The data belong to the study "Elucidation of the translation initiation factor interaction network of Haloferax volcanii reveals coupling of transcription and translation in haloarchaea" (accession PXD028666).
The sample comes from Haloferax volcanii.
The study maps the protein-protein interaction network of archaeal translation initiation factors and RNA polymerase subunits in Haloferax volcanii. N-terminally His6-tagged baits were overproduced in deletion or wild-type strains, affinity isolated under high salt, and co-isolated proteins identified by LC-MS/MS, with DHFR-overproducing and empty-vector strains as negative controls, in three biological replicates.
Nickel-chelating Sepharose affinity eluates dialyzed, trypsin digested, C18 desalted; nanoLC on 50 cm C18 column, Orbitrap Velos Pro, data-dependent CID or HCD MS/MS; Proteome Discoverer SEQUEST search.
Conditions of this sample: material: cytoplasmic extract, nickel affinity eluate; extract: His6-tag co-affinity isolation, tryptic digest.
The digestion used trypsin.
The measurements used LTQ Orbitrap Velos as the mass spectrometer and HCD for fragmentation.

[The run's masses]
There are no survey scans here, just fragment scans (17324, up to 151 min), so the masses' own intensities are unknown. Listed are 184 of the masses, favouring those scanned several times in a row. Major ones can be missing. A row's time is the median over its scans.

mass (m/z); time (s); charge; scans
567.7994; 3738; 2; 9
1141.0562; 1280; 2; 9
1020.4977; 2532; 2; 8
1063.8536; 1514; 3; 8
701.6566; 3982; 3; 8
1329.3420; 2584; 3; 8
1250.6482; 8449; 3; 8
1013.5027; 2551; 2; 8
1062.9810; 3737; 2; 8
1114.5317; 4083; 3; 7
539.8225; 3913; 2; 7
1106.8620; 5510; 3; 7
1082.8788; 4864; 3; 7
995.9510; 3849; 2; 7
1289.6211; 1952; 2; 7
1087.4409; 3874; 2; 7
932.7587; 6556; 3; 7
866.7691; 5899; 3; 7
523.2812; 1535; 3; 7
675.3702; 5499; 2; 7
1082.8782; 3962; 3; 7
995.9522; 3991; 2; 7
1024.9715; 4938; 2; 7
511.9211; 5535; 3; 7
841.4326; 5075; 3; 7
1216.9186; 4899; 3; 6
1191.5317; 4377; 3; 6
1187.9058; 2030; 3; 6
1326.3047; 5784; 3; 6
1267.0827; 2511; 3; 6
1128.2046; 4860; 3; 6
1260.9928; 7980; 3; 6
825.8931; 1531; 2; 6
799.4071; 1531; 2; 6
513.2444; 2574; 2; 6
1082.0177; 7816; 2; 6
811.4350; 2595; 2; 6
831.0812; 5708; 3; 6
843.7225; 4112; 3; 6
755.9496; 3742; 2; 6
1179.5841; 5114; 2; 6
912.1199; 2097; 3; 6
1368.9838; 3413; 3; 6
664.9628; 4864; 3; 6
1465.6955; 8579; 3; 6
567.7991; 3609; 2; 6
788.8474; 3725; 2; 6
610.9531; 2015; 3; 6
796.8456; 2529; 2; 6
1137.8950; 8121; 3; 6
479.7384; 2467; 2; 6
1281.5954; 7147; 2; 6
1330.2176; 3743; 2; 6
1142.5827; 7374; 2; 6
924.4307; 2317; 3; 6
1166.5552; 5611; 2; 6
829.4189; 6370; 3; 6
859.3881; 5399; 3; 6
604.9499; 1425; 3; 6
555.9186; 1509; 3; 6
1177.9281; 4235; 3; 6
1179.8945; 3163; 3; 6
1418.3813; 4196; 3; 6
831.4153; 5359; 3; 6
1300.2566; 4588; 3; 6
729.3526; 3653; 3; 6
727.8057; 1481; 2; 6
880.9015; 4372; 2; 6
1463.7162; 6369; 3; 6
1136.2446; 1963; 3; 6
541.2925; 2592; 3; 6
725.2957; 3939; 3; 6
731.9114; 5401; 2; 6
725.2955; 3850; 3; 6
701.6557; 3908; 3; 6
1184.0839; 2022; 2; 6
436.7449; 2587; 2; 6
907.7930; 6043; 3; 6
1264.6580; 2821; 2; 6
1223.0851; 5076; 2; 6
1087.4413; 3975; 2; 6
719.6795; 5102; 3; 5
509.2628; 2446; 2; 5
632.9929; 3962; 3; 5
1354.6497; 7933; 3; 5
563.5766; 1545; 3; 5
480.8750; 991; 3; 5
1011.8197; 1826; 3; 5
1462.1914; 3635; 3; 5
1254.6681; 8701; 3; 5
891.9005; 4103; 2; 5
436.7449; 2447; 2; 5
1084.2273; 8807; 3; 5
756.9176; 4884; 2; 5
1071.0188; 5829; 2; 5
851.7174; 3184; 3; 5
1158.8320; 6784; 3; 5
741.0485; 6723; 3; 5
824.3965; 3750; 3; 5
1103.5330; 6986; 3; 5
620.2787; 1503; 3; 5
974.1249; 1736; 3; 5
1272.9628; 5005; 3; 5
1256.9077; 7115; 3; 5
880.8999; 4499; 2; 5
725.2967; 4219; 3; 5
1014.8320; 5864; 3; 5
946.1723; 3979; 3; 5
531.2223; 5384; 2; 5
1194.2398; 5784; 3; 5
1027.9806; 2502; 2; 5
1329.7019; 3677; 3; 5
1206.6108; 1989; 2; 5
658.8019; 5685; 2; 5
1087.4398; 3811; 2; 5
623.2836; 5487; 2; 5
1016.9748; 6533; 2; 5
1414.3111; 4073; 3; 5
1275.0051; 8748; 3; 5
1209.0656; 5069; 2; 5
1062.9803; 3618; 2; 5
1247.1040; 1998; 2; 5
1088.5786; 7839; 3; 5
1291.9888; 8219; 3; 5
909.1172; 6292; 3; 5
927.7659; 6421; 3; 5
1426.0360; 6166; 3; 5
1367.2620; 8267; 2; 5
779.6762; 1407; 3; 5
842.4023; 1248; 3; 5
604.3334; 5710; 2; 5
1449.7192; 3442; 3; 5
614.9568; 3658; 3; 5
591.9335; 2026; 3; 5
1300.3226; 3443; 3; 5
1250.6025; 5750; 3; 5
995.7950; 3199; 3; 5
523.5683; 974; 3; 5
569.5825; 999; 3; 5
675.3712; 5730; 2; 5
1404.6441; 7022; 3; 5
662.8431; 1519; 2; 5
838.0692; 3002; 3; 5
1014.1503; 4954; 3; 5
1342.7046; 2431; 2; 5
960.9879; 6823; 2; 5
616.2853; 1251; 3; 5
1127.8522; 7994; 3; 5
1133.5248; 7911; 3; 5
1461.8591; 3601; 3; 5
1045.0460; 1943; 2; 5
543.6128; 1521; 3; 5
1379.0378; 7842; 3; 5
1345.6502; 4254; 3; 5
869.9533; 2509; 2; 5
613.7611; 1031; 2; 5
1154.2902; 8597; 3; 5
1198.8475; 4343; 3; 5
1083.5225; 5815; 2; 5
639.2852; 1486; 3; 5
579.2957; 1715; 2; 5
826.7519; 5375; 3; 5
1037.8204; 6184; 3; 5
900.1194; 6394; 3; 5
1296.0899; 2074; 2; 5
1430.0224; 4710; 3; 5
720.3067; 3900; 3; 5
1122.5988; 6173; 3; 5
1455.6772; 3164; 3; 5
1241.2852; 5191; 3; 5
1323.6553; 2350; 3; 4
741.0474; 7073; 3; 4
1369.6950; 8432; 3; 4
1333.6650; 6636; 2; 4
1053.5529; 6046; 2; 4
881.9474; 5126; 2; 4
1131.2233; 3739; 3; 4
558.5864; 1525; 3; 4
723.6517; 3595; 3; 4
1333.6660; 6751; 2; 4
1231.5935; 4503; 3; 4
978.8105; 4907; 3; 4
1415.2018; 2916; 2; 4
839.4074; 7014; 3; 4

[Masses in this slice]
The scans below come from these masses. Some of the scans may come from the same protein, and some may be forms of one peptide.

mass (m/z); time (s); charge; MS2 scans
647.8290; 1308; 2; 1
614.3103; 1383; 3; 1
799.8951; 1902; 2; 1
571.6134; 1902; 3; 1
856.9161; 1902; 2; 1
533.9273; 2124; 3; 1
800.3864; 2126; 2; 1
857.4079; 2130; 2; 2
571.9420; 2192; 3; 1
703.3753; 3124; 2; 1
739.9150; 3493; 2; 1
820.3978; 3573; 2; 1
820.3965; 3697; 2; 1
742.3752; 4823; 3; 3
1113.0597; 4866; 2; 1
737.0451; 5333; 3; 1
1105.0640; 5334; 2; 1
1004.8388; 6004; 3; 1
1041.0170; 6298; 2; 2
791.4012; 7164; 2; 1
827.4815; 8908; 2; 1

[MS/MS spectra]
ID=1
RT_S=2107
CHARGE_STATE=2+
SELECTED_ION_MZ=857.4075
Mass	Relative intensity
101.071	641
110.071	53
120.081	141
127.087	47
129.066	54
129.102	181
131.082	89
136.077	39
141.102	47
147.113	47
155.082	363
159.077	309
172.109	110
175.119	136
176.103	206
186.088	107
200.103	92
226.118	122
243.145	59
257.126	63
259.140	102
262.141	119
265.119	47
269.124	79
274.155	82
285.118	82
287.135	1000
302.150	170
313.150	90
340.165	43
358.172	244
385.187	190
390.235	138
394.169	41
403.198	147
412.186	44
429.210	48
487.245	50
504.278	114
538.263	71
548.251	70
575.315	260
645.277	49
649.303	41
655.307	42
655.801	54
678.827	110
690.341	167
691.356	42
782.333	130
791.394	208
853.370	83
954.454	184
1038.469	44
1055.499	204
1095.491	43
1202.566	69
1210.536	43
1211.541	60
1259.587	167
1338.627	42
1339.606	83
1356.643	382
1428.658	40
Assignments: 147.11 -> y1, 262.14 -> y2, 390.24 -> y3, 504.28 -> y4, 575.32 -> y5, 690.34 -> y6, 791.39 -> y7, 954.45 -> y8, 1055.50 -> y9, 1202.57 -> y10, 1259.59 -> y11, 1356.64 -> y12, 678.83 -> y12(2+), 159.08 -> b2, 287.14 -> b3, 358.17 -> b4, 1210.54 -> b12, 129.10 -> y1-H2O, 1038.47 -> y9-NH3, 1338.63 -> y12-H2O, 1339.61 -> y12-NH3, 269.12 -> b3-H2O, 340.17 -> b4-H2O, 131.08 -> a2, 259.14 -> a3, 127.09 -> internal PG-CO, 155.08 -> internal PG, 172.11 -> internal QA-CO, 186.09 -> internal GQ, 200.10 -> internal QA, 226.12 -> internal APG, 243.15 -> internal NK, 257.13 -> internal GQA, 265.12 -> internal TY, 302.15 -> internal PGF, 403.20 -> internal PGFT, 412.19 -> internal FTY, 429.21 -> internal DANK, 101.07 -> immonium Q, 120.08 -> immonium F, 136.08 -> immonium Y, 1211.54 -> b12 13C
Possible sequences:
* TGQAPGFTYTDANKN(deam)K - 98%
Protein: Cytochrome c (CYCS, P00004, Equus caballus), a common contaminant

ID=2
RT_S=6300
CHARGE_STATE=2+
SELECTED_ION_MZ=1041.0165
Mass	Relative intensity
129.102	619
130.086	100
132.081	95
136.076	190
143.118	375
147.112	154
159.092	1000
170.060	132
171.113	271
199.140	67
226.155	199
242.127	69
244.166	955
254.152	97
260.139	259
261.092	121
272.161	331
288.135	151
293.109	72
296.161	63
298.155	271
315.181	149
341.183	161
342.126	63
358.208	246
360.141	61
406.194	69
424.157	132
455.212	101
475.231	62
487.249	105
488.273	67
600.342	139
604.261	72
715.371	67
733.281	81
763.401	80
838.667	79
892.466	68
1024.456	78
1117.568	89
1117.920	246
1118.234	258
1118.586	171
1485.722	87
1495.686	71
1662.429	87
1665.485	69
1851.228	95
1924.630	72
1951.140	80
Assignments: 147.11 -> y1, 244.17 -> y2, 358.21 -> y3, 487.25 -> y4, 600.34 -> y5, 763.40 -> y6, 1495.69 -> y12, 171.11 -> b2, 272.16 -> b3, 715.37 -> b6, 129.10 -> y1-H2O, 130.09 -> y1-NH3, 226.16 -> y2-H2O, 341.18 -> y3-NH3, 254.15 -> b3-H2O, 143.12 -> a2, 260.14 -> internal TW-CO, 261.09 -> internal ME, 288.14 -> internal TW, 315.18 -> internal WK, 360.14 -> internal EET, 406.19 -> internal EYL, 136.08 -> immonium Y, 159.09 -> immonium W
Possible sequences:
* GITWKEETLMEYLENPK - 99%
Protein: Cytochrome c (CYCS, P00004, Equus caballus), a common contaminant

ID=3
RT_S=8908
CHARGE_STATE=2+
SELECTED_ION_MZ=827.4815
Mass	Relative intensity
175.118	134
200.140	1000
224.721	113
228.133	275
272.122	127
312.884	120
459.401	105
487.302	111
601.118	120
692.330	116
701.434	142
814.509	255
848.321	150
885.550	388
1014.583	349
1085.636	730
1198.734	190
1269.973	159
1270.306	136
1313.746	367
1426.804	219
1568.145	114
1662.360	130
Assignments: 175.12 -> y1, 487.30 -> y5, 701.43 -> y7, 814.51 -> y8, 885.55 -> y9, 1014.58 -> y10, 1085.64 -> y11, 1198.73 -> y12, 1313.75 -> y13, 1426.80 -> y14, 228.13 -> b2, 200.14 -> a2, 272.12 -> internal AEA
Possible sequences:
* NILDIAEAITLGALAR - 99%
Protein: succinate dehydrogenase (JK351_05205, A0A8T5CNG6)

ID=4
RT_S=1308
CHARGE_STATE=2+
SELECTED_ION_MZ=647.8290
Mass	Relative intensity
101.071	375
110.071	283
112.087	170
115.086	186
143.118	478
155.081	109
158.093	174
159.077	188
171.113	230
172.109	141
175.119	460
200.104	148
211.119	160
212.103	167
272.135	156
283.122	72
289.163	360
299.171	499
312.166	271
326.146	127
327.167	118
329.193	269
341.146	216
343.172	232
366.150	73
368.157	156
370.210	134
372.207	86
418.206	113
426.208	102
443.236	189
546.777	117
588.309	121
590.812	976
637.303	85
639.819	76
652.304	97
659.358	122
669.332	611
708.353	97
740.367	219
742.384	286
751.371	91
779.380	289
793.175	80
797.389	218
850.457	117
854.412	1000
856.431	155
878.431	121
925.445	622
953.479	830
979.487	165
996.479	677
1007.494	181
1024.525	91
Assignments: 175.12 -> y1, 329.19 -> y3, 443.24 -> y4, 669.33 -> y6, 740.37 -> y7, 797.39 -> y8, 854.41 -> y9, 925.45 -> y10, 996.48 -> y11, 171.11 -> b2, 299.17 -> b3, 370.21 -> b4, 158.09 -> y1-NH3, 312.17 -> y3-NH3, 426.21 -> y4-NH3, 652.30 -> y6-NH3, 779.38 -> y8-H2O, 143.12 -> a2, 155.08 -> internal PG, 172.11 -> internal QA-CO, 200.10 -> internal QA, 212.10 -> internal NP, 341.15 -> internal PEN, 101.07 -> immonium Q, 112.09 -> immonium R-NH3
Possible sequences:
* AVQAAGGAPENPGR - 99%
Protein: Large ribosomal subunit protein uL29 (rpmC, A0A6C0V2W0)

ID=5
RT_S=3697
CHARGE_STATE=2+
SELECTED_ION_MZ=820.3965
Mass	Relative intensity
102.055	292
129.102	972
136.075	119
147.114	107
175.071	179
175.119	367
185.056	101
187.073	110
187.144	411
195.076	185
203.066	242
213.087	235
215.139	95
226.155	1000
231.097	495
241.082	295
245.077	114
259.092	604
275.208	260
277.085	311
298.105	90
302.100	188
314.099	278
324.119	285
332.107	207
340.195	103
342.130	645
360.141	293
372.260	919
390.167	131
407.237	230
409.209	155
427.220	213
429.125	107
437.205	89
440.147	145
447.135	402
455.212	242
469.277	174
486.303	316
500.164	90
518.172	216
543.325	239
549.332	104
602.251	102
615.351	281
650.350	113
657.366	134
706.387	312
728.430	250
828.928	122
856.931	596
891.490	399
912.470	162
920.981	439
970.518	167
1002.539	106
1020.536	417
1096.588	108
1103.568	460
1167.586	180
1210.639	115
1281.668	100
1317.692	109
Assignments: 147.11 -> y1, 275.21 -> y2, 372.26 -> y3, 486.30 -> y4, 615.35 -> y5, 728.43 -> y6, 891.49 -> y7, 1020.54 -> y8, 259.09 -> b2, 360.14 -> b3, 129.10 -> y1-H2O, 469.28 -> y4-NH3, 1103.57 -> y9-CH4SO, 241.08 -> b2-H2O, 342.13 -> b3-H2O, 455.21 -> b4-H2O, 602.25 -> b5-H2O, 102.06 -> a1, 231.10 -> a2, 390.17 -> internal LM(ox)E, 440.15 -> internal M(ox)EY, 136.08 -> immonium Y
Possible sequences:
* EETLM(ox)EYLENPKK - 99%
Protein: Cytochrome c (CYCS, P00004, Equus caballus), a common contaminant

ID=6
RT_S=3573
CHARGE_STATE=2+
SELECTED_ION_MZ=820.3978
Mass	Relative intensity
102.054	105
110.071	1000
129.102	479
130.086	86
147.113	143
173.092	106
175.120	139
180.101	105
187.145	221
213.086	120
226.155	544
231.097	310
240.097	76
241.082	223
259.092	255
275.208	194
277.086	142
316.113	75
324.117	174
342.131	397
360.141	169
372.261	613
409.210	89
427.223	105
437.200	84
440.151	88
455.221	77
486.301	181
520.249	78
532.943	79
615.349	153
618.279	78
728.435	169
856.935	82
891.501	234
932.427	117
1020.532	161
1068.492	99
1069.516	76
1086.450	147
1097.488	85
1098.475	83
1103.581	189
The same precursor as scan 5, but 2 min earlier. Shared peaks include that scan's y1, y2, y3, y4, y5, y6, y7 and y8.
Assignments: 147.11 -> y1, 275.21 -> y2, 372.26 -> y3, 486.30 -> y4, 615.35 -> y5, 728.44 -> y6, 891.50 -> y7, 1020.53 -> y8, 259.09 -> b2, 360.14 -> b3, 129.10 -> y1-H2O, 130.09 -> y1-NH3, 1103.58 -> y9-CH4SO, 241.08 -> b2-H2O, 342.13 -> b3-H2O, 455.22 -> b4-H2O, 102.05 -> a1, 231.10 -> a2, 226.16 -> internal PK, 277.09 -> internal M(ox)E, 440.15 -> internal M(ox)EY
Possible sequences:
* EETLM(ox)EYLENPKK - 99%
Protein: Cytochrome c (CYCS, P00004, Equus caballus), a common contaminant

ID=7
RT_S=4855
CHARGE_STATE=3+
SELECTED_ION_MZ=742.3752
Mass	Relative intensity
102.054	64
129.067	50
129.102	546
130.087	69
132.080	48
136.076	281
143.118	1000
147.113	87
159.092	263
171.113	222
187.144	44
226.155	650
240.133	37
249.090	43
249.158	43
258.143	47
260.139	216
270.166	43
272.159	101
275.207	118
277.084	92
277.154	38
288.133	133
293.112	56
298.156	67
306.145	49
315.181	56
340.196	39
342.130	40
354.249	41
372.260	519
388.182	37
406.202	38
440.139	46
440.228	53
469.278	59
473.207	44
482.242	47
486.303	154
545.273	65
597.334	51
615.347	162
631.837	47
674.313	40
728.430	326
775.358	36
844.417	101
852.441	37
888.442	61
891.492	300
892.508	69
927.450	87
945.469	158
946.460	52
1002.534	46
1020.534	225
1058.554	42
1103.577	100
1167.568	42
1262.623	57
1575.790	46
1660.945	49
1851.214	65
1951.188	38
Relative to scan 6, the neutral mass is about 585.32 Da heavier. Shared peaks include that scan's y1, y2, y3, y4, y5, y6, y7 and y8. Moved by the same mass: that scan's b2 to 844.42 (b7 here), b3 to 945.47 (b8 here).
Assignments: 147.11 -> y1, 275.21 -> y2, 372.26 -> y3, 486.30 -> y4, 615.35 -> y5, 728.43 -> y6, 891.49 -> y7, 1020.53 -> y8, 1167.57 -> y9, 171.11 -> b2, 272.16 -> b3, 844.42 -> b7, 945.47 -> b8, 1058.55 -> b9, 129.10 -> y1-H2O, 130.09 -> y1-NH3, 354.25 -> y3-H2O, 469.28 -> y4-NH3, 597.33 -> y5-H2O, 1002.53 -> y8-H2O, 1103.58 -> y9-CH4SO, 1575.79 -> y13-CH4SO, 440.23 -> b4-H2O, 143.12 -> a2, 226.16 -> internal PK, 240.13 -> internal KE-H2O, 249.09 -> internal M(ox)E-CO, 249.16 -> internal YL-CO, 258.14 -> internal KE, 260.14 -> internal TW-CO, 277.08 -> internal M(ox)E, 277.15 -> internal YL, 288.13 -> internal TW, 293.11 -> internal EY, 315.18 -> internal WK, 340.20 -> internal NPK, 545.27 -> internal TWKE, 102.05 -> immonium E, 136.08 -> immonium Y, 159.09 -> immonium W
Possible sequences:
* GITWKEETLM(ox)EYLENPKK - 99%
Protein: Cytochrome c (CYCS, P00004, Equus caballus), a common contaminant

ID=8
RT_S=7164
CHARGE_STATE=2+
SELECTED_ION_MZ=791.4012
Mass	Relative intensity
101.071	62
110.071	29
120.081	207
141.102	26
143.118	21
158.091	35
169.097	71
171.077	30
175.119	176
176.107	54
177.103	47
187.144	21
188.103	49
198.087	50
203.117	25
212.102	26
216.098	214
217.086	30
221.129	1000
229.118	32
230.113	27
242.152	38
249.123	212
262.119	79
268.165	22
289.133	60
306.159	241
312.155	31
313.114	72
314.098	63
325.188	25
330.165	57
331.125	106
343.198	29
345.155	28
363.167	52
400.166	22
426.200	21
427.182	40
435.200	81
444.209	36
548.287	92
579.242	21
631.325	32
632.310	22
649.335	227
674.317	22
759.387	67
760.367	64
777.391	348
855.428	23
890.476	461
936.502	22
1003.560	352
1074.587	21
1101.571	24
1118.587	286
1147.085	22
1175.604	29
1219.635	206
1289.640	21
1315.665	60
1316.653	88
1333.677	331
Assignments: 175.12 -> y1, 306.16 -> y2, 435.20 -> y3, 548.29 -> y4, 649.34 -> y5, 777.39 -> y6, 890.48 -> y7, 1003.56 -> y8, 1118.59 -> y9, 1219.64 -> y10, 1333.68 -> y11, 249.12 -> b2, 363.17 -> b3, 579.24 -> b5, 158.09 -> y1-NH3, 289.13 -> y2-NH3, 631.33 -> y5-H2O, 632.31 -> y5-NH3, 759.39 -> y6-H2O, 760.37 -> y6-NH3, 1315.67 -> y11-H2O, 1316.65 -> y11-NH3, 345.16 -> b3-H2O, 674.32 -> b6-H2O, 221.13 -> a2, 188.10 -> internal NT-CO, 198.09 -> internal NT-H2O, 212.10 -> internal QT-H2O, 216.10 -> internal NT, 229.12 -> internal DL, 230.11 -> internal QT, 262.12 -> internal FN, 312.16 -> internal TDL-H2O, 313.11 -> internal NTD-H2O, 325.19 -> internal LQT-H2O, 330.17 -> internal TDL, 331.13 -> internal NTD, 343.20 -> internal LQT, 444.21 -> internal NTDL, 101.07 -> immonium Q, 120.08 -> immonium F
Possible sequences:
* TFNTDLLQTLEMR - 99%
Protein: succinate dehydrogenase (JK351_05205, A0A8T5CNG6)

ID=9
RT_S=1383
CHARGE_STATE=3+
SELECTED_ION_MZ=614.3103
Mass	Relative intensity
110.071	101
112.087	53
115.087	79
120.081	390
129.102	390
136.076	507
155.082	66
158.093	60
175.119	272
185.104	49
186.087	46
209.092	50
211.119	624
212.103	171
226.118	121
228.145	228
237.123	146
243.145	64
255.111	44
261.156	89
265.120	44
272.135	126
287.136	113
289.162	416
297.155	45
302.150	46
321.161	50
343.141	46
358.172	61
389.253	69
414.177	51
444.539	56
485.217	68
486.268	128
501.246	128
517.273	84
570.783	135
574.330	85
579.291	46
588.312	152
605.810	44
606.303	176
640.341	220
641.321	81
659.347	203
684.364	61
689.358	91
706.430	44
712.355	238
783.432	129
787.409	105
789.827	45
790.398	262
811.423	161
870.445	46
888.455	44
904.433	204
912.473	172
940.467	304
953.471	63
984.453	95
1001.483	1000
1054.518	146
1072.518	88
Assignments: 261.16 -> y2, 389.25 -> y3, 574.33 -> y5, 689.36 -> y6, 790.40 -> y7, 953.47 -> y8, 1054.52 -> y9, 486.27 -> b5, 640.34 -> b7, 787.41 -> b8, 888.46 -> b9, 129.10 -> y1-H2O, 243.15 -> y2-H2O, 870.45 -> b9-H2O, 226.12 -> internal APG, 287.14 -> internal TGQ, 297.16 -> internal QAP, 302.15 -> internal PGF, 358.17 -> internal TGQA, 120.08 -> immonium F, 136.08 -> immonium Y
Possible sequences:
* KTGQAPGFTYTDANKNK - 99%
Protein: Cytochrome c (CYCS, P00004, Equus caballus), a common contaminant

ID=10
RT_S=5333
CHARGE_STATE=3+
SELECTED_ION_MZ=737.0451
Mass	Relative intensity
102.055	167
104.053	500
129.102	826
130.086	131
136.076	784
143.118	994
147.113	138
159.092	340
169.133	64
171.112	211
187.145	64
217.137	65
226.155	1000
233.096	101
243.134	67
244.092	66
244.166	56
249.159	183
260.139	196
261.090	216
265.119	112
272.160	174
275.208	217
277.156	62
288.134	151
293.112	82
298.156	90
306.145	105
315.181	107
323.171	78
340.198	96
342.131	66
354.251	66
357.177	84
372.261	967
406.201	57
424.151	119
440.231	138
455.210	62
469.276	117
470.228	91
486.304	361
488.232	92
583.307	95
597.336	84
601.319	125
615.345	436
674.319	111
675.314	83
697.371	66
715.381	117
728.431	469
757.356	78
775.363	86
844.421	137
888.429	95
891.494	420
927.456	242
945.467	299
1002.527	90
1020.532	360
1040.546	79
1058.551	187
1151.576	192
Against scan 7, the neutral mass is about 15.99 Da lighter. Shared peaks include scan 7's y1, y2, y3, y4, y5, y6, y7 and y8. Moved by the same mass: that scan's y9 to 1151.58.
Assignments: 147.11 -> y1, 275.21 -> y2, 372.26 -> y3, 486.30 -> y4, 615.35 -> y5, 728.43 -> y6, 891.49 -> y7, 1020.53 -> y8, 1151.58 -> y9, 171.11 -> b2, 272.16 -> b3, 715.38 -> b6, 844.42 -> b7, 945.47 -> b8, 1058.55 -> b9, 129.10 -> y1-H2O, 130.09 -> y1-NH3, 354.25 -> y3-H2O, 469.28 -> y4-NH3, 597.34 -> y5-H2O, 1002.53 -> y8-H2O, 440.23 -> b4-H2O, 697.37 -> b6-H2O, 927.46 -> b8-H2O, 1040.55 -> b9-H2O, 143.12 -> a2, 244.17 -> a3, 226.16 -> internal PK, 233.10 -> internal ME-CO, 243.13 -> internal LE, 244.09 -> internal EN, 249.16 -> internal YL-CO, 260.14 -> internal TW-CO, 261.09 -> internal ME, 265.12 -> internal EY-CO, 277.16 -> internal YL, 288.13 -> internal TW, 293.11 -> internal EY, 315.18 -> internal WK, 340.20 -> internal NPK, 357.18 -> internal LEN, 424.15 -> internal MEY, 488.23 -> internal KEET, 102.06 -> immonium E, 104.05 -> immonium M, 136.08 -> immonium Y, 159.09 -> immonium W
Possible sequences:
* GITWKEETLMEYLENPKK - 99%
Protein: Cytochrome c (CYCS, P00004, Equus caballus), a common contaminant

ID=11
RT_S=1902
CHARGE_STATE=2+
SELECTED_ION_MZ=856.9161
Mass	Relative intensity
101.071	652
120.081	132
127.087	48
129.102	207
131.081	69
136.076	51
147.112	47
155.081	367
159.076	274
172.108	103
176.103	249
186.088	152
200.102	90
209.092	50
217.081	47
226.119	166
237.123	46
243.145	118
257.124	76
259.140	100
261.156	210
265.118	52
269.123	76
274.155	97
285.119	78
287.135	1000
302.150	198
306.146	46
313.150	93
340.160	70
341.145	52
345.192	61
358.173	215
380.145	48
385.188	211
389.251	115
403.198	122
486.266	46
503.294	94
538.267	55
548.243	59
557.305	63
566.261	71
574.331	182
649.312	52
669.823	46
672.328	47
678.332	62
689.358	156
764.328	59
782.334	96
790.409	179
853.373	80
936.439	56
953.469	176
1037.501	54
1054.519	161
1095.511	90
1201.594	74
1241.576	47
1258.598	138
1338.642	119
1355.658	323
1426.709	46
Relative to scan 1, this peptide measures about 0.98 Da lighter. The peaks in common include scan 1's b2, b3, b4 and y1. Moved by the same mass: that scan's y2 to 261.16, y3 to 389.25, y4 to 503.29, y5 to 574.33, y6 to 689.36.
Assignments: 147.11 -> y1, 261.16 -> y2, 389.25 -> y3, 503.29 -> y4, 574.33 -> y5, 689.36 -> y6, 790.41 -> y7, 953.47 -> y8, 1054.52 -> y9, 1201.59 -> y10, 1258.60 -> y11, 1355.66 -> y12, 678.33 -> y12(2+), 1426.71 -> y13, 159.08 -> b2, 287.14 -> b3, 358.17 -> b4, 129.10 -> y1-H2O, 243.15 -> y2-H2O, 486.27 -> y4-NH3, 557.31 -> y5-NH3, 672.33 -> y6-NH3, 936.44 -> y8-NH3, 1241.58 -> y11-NH3, 1338.64 -> y12-NH3, 669.82 -> y12-NH3(2+), 269.12 -> b3-H2O, 340.16 -> b4-H2O, 341.15 -> b4-NH3, 131.08 -> a2, 259.14 -> a3, 127.09 -> internal PG-CO, 155.08 -> internal PG, 172.11 -> internal QA-CO, 186.09 -> internal GQ, 200.10 -> internal QA, 217.08 -> internal TD, 226.12 -> internal APG, 237.12 -> internal TY-CO, 257.12 -> internal GQA, 265.12 -> internal TY, 302.15 -> internal PGF, 306.15 -> internal GFT, 380.15 -> internal YTD, 403.20 -> internal PGFT, 566.26 -> internal PGFTY, 101.07 -> immonium Q, 120.08 -> immonium F, 136.08 -> immonium Y
Possible sequences:
* TGQAPGFTYTDANKNK - 99%
Protein: Cytochrome c (CYCS, P00004, Equus caballus), a common contaminant

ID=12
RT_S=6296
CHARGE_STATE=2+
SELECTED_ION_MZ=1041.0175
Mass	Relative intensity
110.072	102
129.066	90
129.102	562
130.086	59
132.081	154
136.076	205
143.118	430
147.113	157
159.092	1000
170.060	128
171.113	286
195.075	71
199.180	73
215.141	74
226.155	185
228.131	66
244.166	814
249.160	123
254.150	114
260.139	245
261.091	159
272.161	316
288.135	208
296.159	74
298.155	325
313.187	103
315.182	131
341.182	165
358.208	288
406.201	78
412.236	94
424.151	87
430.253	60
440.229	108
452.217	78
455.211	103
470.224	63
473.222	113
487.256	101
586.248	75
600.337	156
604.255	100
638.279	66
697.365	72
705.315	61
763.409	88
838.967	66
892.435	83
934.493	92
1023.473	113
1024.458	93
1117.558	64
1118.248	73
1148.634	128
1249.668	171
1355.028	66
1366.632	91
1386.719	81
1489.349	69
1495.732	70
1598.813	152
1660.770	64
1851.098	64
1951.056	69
The same precursor as scan 2 and at about the same time. The peaks in common include that scan's b2, b3, y1, y2, y3, y4, y5 and y6.
Assignments: 147.11 -> y1, 244.17 -> y2, 358.21 -> y3, 487.26 -> y4, 600.34 -> y5, 763.41 -> y6, 892.44 -> y7, 1023.47 -> y8, 1366.63 -> y11, 171.11 -> b2, 272.16 -> b3, 129.10 -> y1-H2O, 130.09 -> y1-NH3, 226.16 -> y2-H2O, 341.18 -> y3-NH3, 470.22 -> y4-NH3, 254.15 -> b3-H2O, 440.23 -> b4-H2O, 697.37 -> b6-H2O, 143.12 -> a2, 260.14 -> internal TW-CO, 261.09 -> internal ME, 288.14 -> internal TW, 315.18 -> internal WK, 406.20 -> internal EYL, 424.15 -> internal MEY, 473.22 -> internal EETL, 136.08 -> immonium Y, 159.09 -> immonium W
Possible sequences:
* GITWKEETLMEYLENPK - 99%
Protein: Cytochrome c (CYCS, P00004, Equus caballus), a common contaminant
Likely also present: ILAGEPDHTTLGAFWLANR [z=2] - 934.49 -> y8, 1249.67 -> y11, 1386.72 -> y12, 1598.81 -> y14

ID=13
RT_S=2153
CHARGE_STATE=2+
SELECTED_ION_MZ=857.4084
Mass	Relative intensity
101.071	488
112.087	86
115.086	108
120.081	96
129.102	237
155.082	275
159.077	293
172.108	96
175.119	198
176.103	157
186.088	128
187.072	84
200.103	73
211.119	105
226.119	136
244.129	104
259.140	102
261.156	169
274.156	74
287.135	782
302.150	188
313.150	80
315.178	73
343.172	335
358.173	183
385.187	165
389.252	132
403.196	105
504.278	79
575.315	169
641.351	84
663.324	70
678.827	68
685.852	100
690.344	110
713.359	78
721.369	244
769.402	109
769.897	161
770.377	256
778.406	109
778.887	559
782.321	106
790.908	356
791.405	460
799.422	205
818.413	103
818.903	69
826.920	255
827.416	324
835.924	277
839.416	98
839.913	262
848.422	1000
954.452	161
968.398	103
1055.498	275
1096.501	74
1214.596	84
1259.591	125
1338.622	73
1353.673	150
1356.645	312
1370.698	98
The same precursor as scan 1. A modification may sit on another residue here, which would move the fragments between the two sites. Recurring here: scan 1's y4, y5, y6, y8, y9, y11, y12 and y12(2+).
Assignments: 261.16 -> y2, 389.25 -> y3, 504.28 -> y4, 575.32 -> y5, 690.34 -> y6, 954.45 -> y8, 1055.50 -> y9, 1259.59 -> y11, 1356.65 -> y12, 678.83 -> y12(2+), 159.08 -> b2, 287.14 -> b3, 358.17 -> b4, 129.10 -> y1-H2O, 244.13 -> y2-NH3, 1338.62 -> y12-H2O, 259.14 -> a3, 226.12 -> internal APG, 302.15 -> internal PGF, 403.20 -> internal PGFT, 101.07 -> immonium Q, 120.08 -> immonium F
Possible sequences:
* TGQAPGFTYTDAN(deam)KNK - 99%
Protein: Cytochrome c (CYCS, P00004, Equus caballus), a common contaminant

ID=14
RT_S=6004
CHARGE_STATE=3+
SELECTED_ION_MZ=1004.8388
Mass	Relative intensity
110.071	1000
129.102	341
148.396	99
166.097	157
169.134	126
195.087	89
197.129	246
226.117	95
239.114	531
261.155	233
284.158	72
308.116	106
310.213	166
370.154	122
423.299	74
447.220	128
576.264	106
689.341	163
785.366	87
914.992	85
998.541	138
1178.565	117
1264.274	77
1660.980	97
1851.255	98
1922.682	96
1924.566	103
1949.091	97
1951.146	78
Assignments: 261.16 -> y2, 447.22 -> y4, 576.26 -> y5, 689.34 -> y6, 998.54 -> y9, 239.11 -> b2, 370.15 -> b3, 129.10 -> y1-H2O, 169.13 -> internal PV-CO, 197.13 -> internal PV, 310.21 -> internal PVI, 423.30 -> internal PVIL, 110.07 -> immonium H
Possible sequences:
* HTMLSWNDGRPELWYKPVILEGENK - 90%
Protein: succinate dehydrogenase (JK351_05205, A0A8T5CNG6)

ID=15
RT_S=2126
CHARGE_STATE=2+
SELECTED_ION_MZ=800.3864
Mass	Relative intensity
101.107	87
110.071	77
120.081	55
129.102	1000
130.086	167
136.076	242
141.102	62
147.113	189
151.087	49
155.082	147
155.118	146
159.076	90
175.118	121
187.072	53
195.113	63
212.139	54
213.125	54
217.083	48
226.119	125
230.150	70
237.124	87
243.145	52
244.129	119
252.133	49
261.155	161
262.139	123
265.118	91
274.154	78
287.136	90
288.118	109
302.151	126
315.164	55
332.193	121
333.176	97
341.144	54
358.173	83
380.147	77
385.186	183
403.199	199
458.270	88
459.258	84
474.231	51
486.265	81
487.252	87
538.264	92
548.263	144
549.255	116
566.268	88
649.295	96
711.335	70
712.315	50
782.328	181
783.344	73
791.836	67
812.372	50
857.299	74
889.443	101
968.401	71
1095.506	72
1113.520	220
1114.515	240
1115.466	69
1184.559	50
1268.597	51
Assignments: 147.11 -> y1, 261.16 -> y2, 332.19 -> y3, 548.26 -> y5, 711.34 -> y6, 812.37 -> y7, 1113.52 -> y10, 1184.56 -> y11, 230.15 -> b2, 487.25 -> b5, 889.44 -> b9, 129.10 -> y1-H2O, 130.09 -> y1-NH3, 243.15 -> y2-H2O, 244.13 -> y2-NH3, 315.16 -> y3-NH3, 1095.51 -> y10-H2O, 212.14 -> b2-H2O, 213.13 -> b2-NH3, 101.11 -> a1, 459.26 -> a5, 226.12 -> internal APG, 288.12 -> internal TGQ(deam), 302.15 -> internal PGF, 380.15 -> internal YTD, 403.20 -> internal PGFT, 120.08 -> immonium F, 136.08 -> immonium Y, 1114.52 -> y10 13C
Possible sequences:
* KTGQ(deam)APGFTYTDANK - 95%
Protein: Cytochrome c (CYCS, P00004, Equus caballus), a common contaminant

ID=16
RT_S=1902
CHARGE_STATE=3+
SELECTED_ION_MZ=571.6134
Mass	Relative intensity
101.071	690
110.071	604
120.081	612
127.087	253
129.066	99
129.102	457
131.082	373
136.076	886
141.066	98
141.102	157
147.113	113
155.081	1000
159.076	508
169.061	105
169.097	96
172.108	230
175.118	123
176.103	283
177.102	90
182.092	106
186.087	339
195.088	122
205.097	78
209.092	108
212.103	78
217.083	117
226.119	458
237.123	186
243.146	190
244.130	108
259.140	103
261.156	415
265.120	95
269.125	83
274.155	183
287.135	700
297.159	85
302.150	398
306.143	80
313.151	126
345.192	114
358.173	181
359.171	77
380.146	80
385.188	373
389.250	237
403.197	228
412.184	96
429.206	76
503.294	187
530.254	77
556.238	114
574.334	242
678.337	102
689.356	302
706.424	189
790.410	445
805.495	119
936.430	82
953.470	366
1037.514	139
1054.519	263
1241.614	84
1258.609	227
Same neutral mass as scan 11, at another charge and at about the same time. The peaks in common include scan 11's y4, y5, y6, y7, y8, y9, y11 and y12(2+).
Assignments: 147.11 -> y1, 261.16 -> y2, 131.08 -> y2(2+), 389.25 -> y3, 503.29 -> y4, 574.33 -> y5, 689.36 -> y6, 790.41 -> y7, 953.47 -> y8, 1054.52 -> y9, 1258.61 -> y11, 678.34 -> y12(2+), 159.08 -> b2, 287.14 -> b3, 358.17 -> b4, 129.10 -> y1-H2O, 243.15 -> y2-H2O, 244.13 -> y2-NH3, 141.07 -> b2-H2O, 269.13 -> b3-H2O, 259.14 -> a3, 127.09 -> internal PG-CO, 141.10 -> internal AP-CO, 155.08 -> internal PG, 169.10 -> internal AP, 177.10 -> internal GF-CO, 186.09 -> internal GQ, 205.10 -> internal GF, 217.08 -> internal TD, 226.12 -> internal APG, 237.12 -> internal TY-CO, 265.12 -> internal TY, 302.15 -> internal PGF, 306.14 -> internal GFT, 380.15 -> internal YTD, 403.20 -> internal PGFT, 412.18 -> internal FTY, 101.07 -> immonium Q, 120.08 -> immonium F, 136.08 -> immonium Y
Possible sequences:
* TGQAPGFTYTDANKNK - 99%
Protein: Cytochrome c (CYCS, P00004, Equus caballus), a common contaminant

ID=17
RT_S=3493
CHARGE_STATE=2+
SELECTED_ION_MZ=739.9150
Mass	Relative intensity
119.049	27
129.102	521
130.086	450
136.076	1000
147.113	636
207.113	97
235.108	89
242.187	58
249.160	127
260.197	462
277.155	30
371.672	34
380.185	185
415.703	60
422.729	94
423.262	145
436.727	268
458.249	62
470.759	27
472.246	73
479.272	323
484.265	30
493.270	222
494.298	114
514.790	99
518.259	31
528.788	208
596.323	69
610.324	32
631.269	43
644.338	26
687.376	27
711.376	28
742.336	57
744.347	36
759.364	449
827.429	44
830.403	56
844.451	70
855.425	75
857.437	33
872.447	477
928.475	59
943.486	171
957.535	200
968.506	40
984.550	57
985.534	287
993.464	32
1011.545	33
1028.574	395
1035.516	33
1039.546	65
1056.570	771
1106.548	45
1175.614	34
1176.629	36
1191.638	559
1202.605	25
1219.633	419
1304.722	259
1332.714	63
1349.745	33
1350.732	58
Assignments: 147.11 -> y1, 260.20 -> y2, 423.26 -> y3, 494.30 -> y4, 1350.73 -> y11, 644.34 -> b5, 759.36 -> b6, 380.19 -> b6(2+), 872.45 -> b7, 436.73 -> b7(2+), 985.53 -> b8, 493.27 -> b8(2+), 1056.57 -> b9, 528.79 -> b9(2+), 1219.63 -> b10, 610.32 -> b10(2+), 1332.71 -> b11, 129.10 -> y1-H2O, 130.09 -> y1-NH3, 242.19 -> y2-H2O, 742.34 -> b6-NH3, 371.67 -> b6-NH3(2+), 855.43 -> b7-NH3, 968.51 -> b8-NH3, 484.27 -> b8-H2O(2+), 1039.55 -> b9-NH3, 1202.61 -> b10-NH3, 844.45 -> a7, 957.54 -> a8, 1028.57 -> a9, 1191.64 -> a10, 1304.72 -> a11, 207.11 -> internal AY-CO, 235.11 -> internal AY, 249.16 -> internal YL-CO, 277.16 -> internal YL, 136.08 -> immonium Y
Possible sequences:
* KTEREDLIAYLK - 99%
Protein: Cytochrome c (CYCS, P00004, Equus caballus), a common contaminant

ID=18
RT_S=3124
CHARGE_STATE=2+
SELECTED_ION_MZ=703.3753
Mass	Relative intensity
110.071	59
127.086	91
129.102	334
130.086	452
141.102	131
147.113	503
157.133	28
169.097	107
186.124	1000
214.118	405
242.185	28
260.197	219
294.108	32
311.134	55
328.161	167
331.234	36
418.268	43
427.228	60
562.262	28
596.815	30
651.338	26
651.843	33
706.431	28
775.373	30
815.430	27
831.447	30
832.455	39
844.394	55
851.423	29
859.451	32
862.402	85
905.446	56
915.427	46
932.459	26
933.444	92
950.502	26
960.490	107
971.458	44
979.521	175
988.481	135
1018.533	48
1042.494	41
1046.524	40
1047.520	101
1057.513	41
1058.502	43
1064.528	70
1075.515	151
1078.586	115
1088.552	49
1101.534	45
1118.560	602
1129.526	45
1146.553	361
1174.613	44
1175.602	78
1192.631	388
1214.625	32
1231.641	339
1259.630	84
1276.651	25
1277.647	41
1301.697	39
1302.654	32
Assignments: 147.11 -> y1, 260.20 -> y2, 331.23 -> y3, 418.27 -> y4, 832.46 -> y7, 979.52 -> y8, 1078.59 -> y9, 1192.63 -> y10, 596.82 -> y10(2+), 214.12 -> b2, 328.16 -> b3, 427.23 -> b4, 859.45 -> b7, 988.48 -> b8, 1075.52 -> b9, 1146.55 -> b10, 1259.63 -> b11, 129.10 -> y1-H2O, 130.09 -> y1-NH3, 242.19 -> y2-H2O, 815.43 -> y7-NH3, 1174.61 -> y10-H2O, 1175.60 -> y10-NH3, 311.13 -> b3-NH3, 971.46 -> b8-NH3, 1057.51 -> b9-H2O, 1129.53 -> b10-NH3, 186.12 -> a2, 831.45 -> a7, 960.49 -> a8, 1047.52 -> a9, 1118.56 -> a10, 1231.64 -> a11, 562.26 -> internal FREE
Possible sequences:
* NVNVFREESALK - 99%
Protein: succinate dehydrogenase (JK351_05205, A0A8T5CNG6)

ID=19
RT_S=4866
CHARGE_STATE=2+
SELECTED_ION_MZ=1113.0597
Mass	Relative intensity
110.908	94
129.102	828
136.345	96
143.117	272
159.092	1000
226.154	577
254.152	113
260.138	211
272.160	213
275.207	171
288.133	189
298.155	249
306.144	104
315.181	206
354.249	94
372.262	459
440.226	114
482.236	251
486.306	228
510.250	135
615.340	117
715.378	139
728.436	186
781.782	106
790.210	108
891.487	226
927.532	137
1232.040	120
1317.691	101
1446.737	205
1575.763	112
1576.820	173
The same neutral mass as scan 7, at another charge and at about the same time. The peaks in common include that scan's b3, y2, y3, y4, y5, y6 and y7.
Assignments: 275.21 -> y2, 372.26 -> y3, 486.31 -> y4, 615.34 -> y5, 728.44 -> y6, 891.49 -> y7, 272.16 -> b3, 715.38 -> b6, 129.10 -> y1-H2O, 354.25 -> y3-H2O, 254.15 -> b3-H2O, 440.23 -> b4-H2O, 143.12 -> a2, 226.15 -> internal PK, 260.14 -> internal TW-CO, 288.13 -> internal TW, 315.18 -> internal WK, 159.09 -> immonium W
Possible sequences:
* GITWKEETLM(ox)EYLENPKK - 90%
Protein: Cytochrome c (CYCS, P00004, Equus caballus), a common contaminant

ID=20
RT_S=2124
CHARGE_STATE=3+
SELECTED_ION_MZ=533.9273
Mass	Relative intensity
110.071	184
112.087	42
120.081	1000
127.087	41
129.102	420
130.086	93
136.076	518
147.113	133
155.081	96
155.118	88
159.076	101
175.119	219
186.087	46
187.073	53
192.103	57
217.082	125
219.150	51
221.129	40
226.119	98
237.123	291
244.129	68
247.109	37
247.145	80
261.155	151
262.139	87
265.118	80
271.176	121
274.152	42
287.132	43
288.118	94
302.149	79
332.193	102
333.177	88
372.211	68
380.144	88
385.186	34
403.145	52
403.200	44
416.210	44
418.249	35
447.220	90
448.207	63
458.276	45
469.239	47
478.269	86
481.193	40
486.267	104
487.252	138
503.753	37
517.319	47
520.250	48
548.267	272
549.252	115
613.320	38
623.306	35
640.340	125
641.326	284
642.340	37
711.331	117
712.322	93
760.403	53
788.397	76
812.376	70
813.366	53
The same neutral mass as scan 15, in a different charge state and at about the same time. Recurring here: scan 15's b5, y1, y2, y3, y5, y6 and y7.
Assignments: 147.11 -> y1, 261.16 -> y2, 332.19 -> y3, 447.22 -> y4, 548.27 -> y5, 711.33 -> y6, 812.38 -> y7, 416.21 -> b4, 487.25 -> b5, 244.13 -> b5(2+), 641.33 -> b7, 788.40 -> b8, 129.10 -> y1-H2O, 130.09 -> y1-NH3, 469.24 -> b5-H2O, 760.40 -> a8, 127.09 -> internal PG-CO, 155.08 -> internal PG, 159.08 -> internal TG, 186.09 -> internal AN, 187.07 -> internal GQ(deam), 217.08 -> internal TD, 226.12 -> internal APG, 237.12 -> internal TY-CO, 247.11 -> internal TY-H2O, 265.12 -> internal TY, 288.12 -> internal TGQ(deam), 302.15 -> internal PGF, 380.14 -> internal YTD, 403.20 -> internal PGFT, 481.19 -> internal TYTD, 120.08 -> immonium F, 136.08 -> immonium Y
Possible sequences:
* KTGQ(deam)APGFTYTDANK - 95%
Protein: Cytochrome c (CYCS, P00004, Equus caballus), a common contaminant

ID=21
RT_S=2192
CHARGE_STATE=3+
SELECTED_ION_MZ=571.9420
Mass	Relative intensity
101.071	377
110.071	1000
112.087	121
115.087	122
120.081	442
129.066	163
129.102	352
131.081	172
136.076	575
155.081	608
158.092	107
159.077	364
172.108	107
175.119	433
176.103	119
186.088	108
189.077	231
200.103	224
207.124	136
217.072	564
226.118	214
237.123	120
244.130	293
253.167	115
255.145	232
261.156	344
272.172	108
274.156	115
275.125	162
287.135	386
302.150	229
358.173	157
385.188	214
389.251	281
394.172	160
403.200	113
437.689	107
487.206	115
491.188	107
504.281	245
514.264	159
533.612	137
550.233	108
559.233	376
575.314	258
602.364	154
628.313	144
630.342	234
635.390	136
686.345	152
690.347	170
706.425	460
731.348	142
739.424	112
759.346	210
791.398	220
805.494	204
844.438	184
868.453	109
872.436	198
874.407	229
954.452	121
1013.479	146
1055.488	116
Same neutral mass as scan 13, at another charge. Recurring here: scan 13's b3, b4, y2, y3, y4, y5, y6 and y8.
Assignments: 261.16 -> y2, 131.08 -> y2(2+), 389.25 -> y3, 504.28 -> y4, 575.31 -> y5, 690.35 -> y6, 791.40 -> y7, 954.45 -> y8, 159.08 -> b2, 287.14 -> b3, 358.17 -> b4, 129.10 -> y1-H2O, 244.13 -> y2-NH3, 226.12 -> internal APG, 302.15 -> internal PGF, 403.20 -> internal PGFT, 101.07 -> immonium Q, 120.08 -> immonium F, 136.08 -> immonium Y
Possible sequences:
* TGQAPGFTYTDAN(deam)KNK - 99%
Protein: Cytochrome c (CYCS, P00004, Equus caballus), a common contaminant

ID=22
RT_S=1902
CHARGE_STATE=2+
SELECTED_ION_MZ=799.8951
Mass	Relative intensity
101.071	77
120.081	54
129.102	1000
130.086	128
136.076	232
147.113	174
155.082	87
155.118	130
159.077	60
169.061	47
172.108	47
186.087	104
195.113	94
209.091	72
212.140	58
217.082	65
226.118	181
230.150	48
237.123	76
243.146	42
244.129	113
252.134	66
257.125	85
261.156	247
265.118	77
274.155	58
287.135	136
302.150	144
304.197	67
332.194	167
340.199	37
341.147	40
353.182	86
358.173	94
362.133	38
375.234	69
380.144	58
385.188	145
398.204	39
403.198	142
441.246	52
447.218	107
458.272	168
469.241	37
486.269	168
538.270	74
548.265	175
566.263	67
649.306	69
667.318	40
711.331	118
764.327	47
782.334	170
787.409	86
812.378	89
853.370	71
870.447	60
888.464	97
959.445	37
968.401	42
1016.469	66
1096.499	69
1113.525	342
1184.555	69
Against scan 15, the neutral mass is about 0.98 Da lighter. Recurring here: that scan's y1, y2, y3, y5, y6, y7, y10 and y11. Shifted by that mass: scan 15's b5 to 486.27, b9 to 888.46.
Assignments: 147.11 -> y1, 261.16 -> y2, 332.19 -> y3, 447.22 -> y4, 548.27 -> y5, 711.33 -> y6, 812.38 -> y7, 959.45 -> y8, 1016.47 -> y9, 1113.53 -> y10, 1184.56 -> y11, 230.15 -> b2, 486.27 -> b5, 787.41 -> b8, 888.46 -> b9, 129.10 -> y1-H2O, 130.09 -> y1-NH3, 243.15 -> y2-H2O, 244.13 -> y2-NH3, 1096.50 -> y10-NH3, 212.14 -> b2-H2O, 398.20 -> b4-NH3, 469.24 -> b5-NH3, 870.45 -> b9-H2O, 458.27 -> a5, 226.12 -> internal APG, 257.13 -> internal GQA, 287.14 -> internal TGQ, 302.15 -> internal PGF, 358.17 -> internal TGQA, 362.13 -> internal YTD-H2O, 380.14 -> internal YTD, 403.20 -> internal PGFT, 566.26 -> internal PGFTY, 101.07 -> immonium Q, 120.08 -> immonium F, 136.08 -> immonium Y
Possible sequences:
* KTGQAPGFTYTDANK - 99%
Protein: Cytochrome c (CYCS, P00004, Equus caballus), a common contaminant

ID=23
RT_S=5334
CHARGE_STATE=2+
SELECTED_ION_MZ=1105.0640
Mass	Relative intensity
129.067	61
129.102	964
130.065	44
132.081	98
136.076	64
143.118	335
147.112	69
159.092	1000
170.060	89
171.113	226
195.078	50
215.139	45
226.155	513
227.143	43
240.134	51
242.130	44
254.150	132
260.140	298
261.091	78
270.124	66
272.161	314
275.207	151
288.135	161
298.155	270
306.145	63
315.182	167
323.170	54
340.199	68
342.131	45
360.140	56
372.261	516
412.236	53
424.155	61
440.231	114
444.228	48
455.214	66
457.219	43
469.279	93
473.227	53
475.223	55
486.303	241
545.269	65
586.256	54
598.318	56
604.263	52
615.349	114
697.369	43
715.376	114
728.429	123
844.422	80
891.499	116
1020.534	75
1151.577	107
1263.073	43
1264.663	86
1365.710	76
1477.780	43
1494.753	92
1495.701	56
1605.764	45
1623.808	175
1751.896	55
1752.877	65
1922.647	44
The same neutral mass as scan 10, in a different charge state and at about the same time. Shared peaks include that scan's y2, y3, y4, y5, y6, y7, y8 and y9.
Assignments: 147.11 -> y1, 275.21 -> y2, 372.26 -> y3, 486.30 -> y4, 615.35 -> y5, 728.43 -> y6, 891.50 -> y7, 1020.53 -> y8, 1151.58 -> y9, 1264.66 -> y10, 1365.71 -> y11, 1494.75 -> y12, 1623.81 -> y13, 1751.90 -> y14, 171.11 -> b2, 272.16 -> b3, 715.38 -> b6, 844.42 -> b7, 129.10 -> y1-H2O, 469.28 -> y4-NH3, 598.32 -> y5-NH3, 1605.76 -> y13-H2O, 254.15 -> b3-H2O, 440.23 -> b4-H2O, 697.37 -> b6-H2O, 143.12 -> a2, 215.14 -> internal IT, 226.16 -> internal PK, 260.14 -> internal TW-CO, 261.09 -> internal ME, 270.12 -> internal TW-H2O, 288.14 -> internal TW, 315.18 -> internal WK, 340.20 -> internal NPK, 342.13 -> internal EET-H2O, 360.14 -> internal EET, 424.16 -> internal MEY, 444.23 -> internal WKE, 473.23 -> internal EETL, 475.22 -> internal ETLM, 545.27 -> internal TWKE, 136.08 -> immonium Y, 159.09 -> immonium W
Possible sequences:
* GITWKEETLMEYLENPKK - 99%
Protein: Cytochrome c (CYCS, P00004, Equus caballus), a common contaminant

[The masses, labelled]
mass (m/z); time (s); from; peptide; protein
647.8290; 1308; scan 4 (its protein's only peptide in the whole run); AVQAAGGAPENPGR; rpmC (rests on one peptide)
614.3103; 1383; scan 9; KTGQAPGFTYTDANKNK; CYCS of Equus caballus, a contaminant
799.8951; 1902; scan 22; KTGQAPGFTYTDANK; CYCS of Equus caballus, a contaminant
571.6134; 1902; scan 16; TGQAPGFTYTDANKNK; CYCS of Equus caballus, a contaminant
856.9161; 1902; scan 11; TGQAPGFTYTDANKNK; CYCS of Equus caballus, a contaminant
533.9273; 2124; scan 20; KTGQ(deam)APGFTYTDANK; CYCS of Equus caballus, a contaminant
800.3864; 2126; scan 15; KTGQ(deam)APGFTYTDANK; CYCS of Equus caballus, a contaminant
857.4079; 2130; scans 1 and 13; TGQAPGFTYTDAN(deam)KNK; CYCS of Equus caballus, a contaminant
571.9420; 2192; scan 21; TGQAPGFTYTDAN(deam)KNK; CYCS of Equus caballus, a contaminant
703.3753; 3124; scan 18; NVNVFREESALK; succinate dehydrogenase (A0A8T5CNG6)
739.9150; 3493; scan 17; KTEREDLIAYLK; CYCS of Equus caballus, a contaminant
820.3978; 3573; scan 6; EETLM(ox)EYLENPKK; CYCS of Equus caballus, a contaminant
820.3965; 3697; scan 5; EETLM(ox)EYLENPKK; CYCS of Equus caballus, a contaminant
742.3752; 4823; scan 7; GITWKEETLM(ox)EYLENPKK; CYCS of Equus caballus, a contaminant
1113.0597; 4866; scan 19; GITWKEETLM(ox)EYLENPKK; CYCS of Equus caballus, a contaminant
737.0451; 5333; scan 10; GITWKEETLMEYLENPKK; CYCS of Equus caballus, a contaminant
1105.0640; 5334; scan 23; GITWKEETLMEYLENPKK; CYCS of Equus caballus, a contaminant
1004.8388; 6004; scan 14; HTMLSWNDGRPELWYKPVILEGENK; succinate dehydrogenase (A0A8T5CNG6)
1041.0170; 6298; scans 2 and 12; GITWKEETLMEYLENPK; CYCS of Equus caballus, a contaminant
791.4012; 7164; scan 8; TFNTDLLQTLEMR; succinate dehydrogenase (A0A8T5CNG6)
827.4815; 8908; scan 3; NILDIAEAITLGALAR; succinate dehydrogenase (A0A8T5CNG6)

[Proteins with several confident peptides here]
- Scans 1, 2, 5, 6, 7, 9, 10, 11, 12, 13, 15, 16, 17, 19, 20, 21, 22 and 23: 7 peptides of Cytochrome c (CYCS, P00004, Equus caballus), a common contaminant. These scans cover residues 40-74 and 89-100 of its 105 residues.
- Scans 3, 8, 14 and 18: 4 peptides of succinate dehydrogenase (JK351_05205, A0A8T5CNG6). These scans cover residues 496-507, 531-559 and 582-606 of its 615 residues.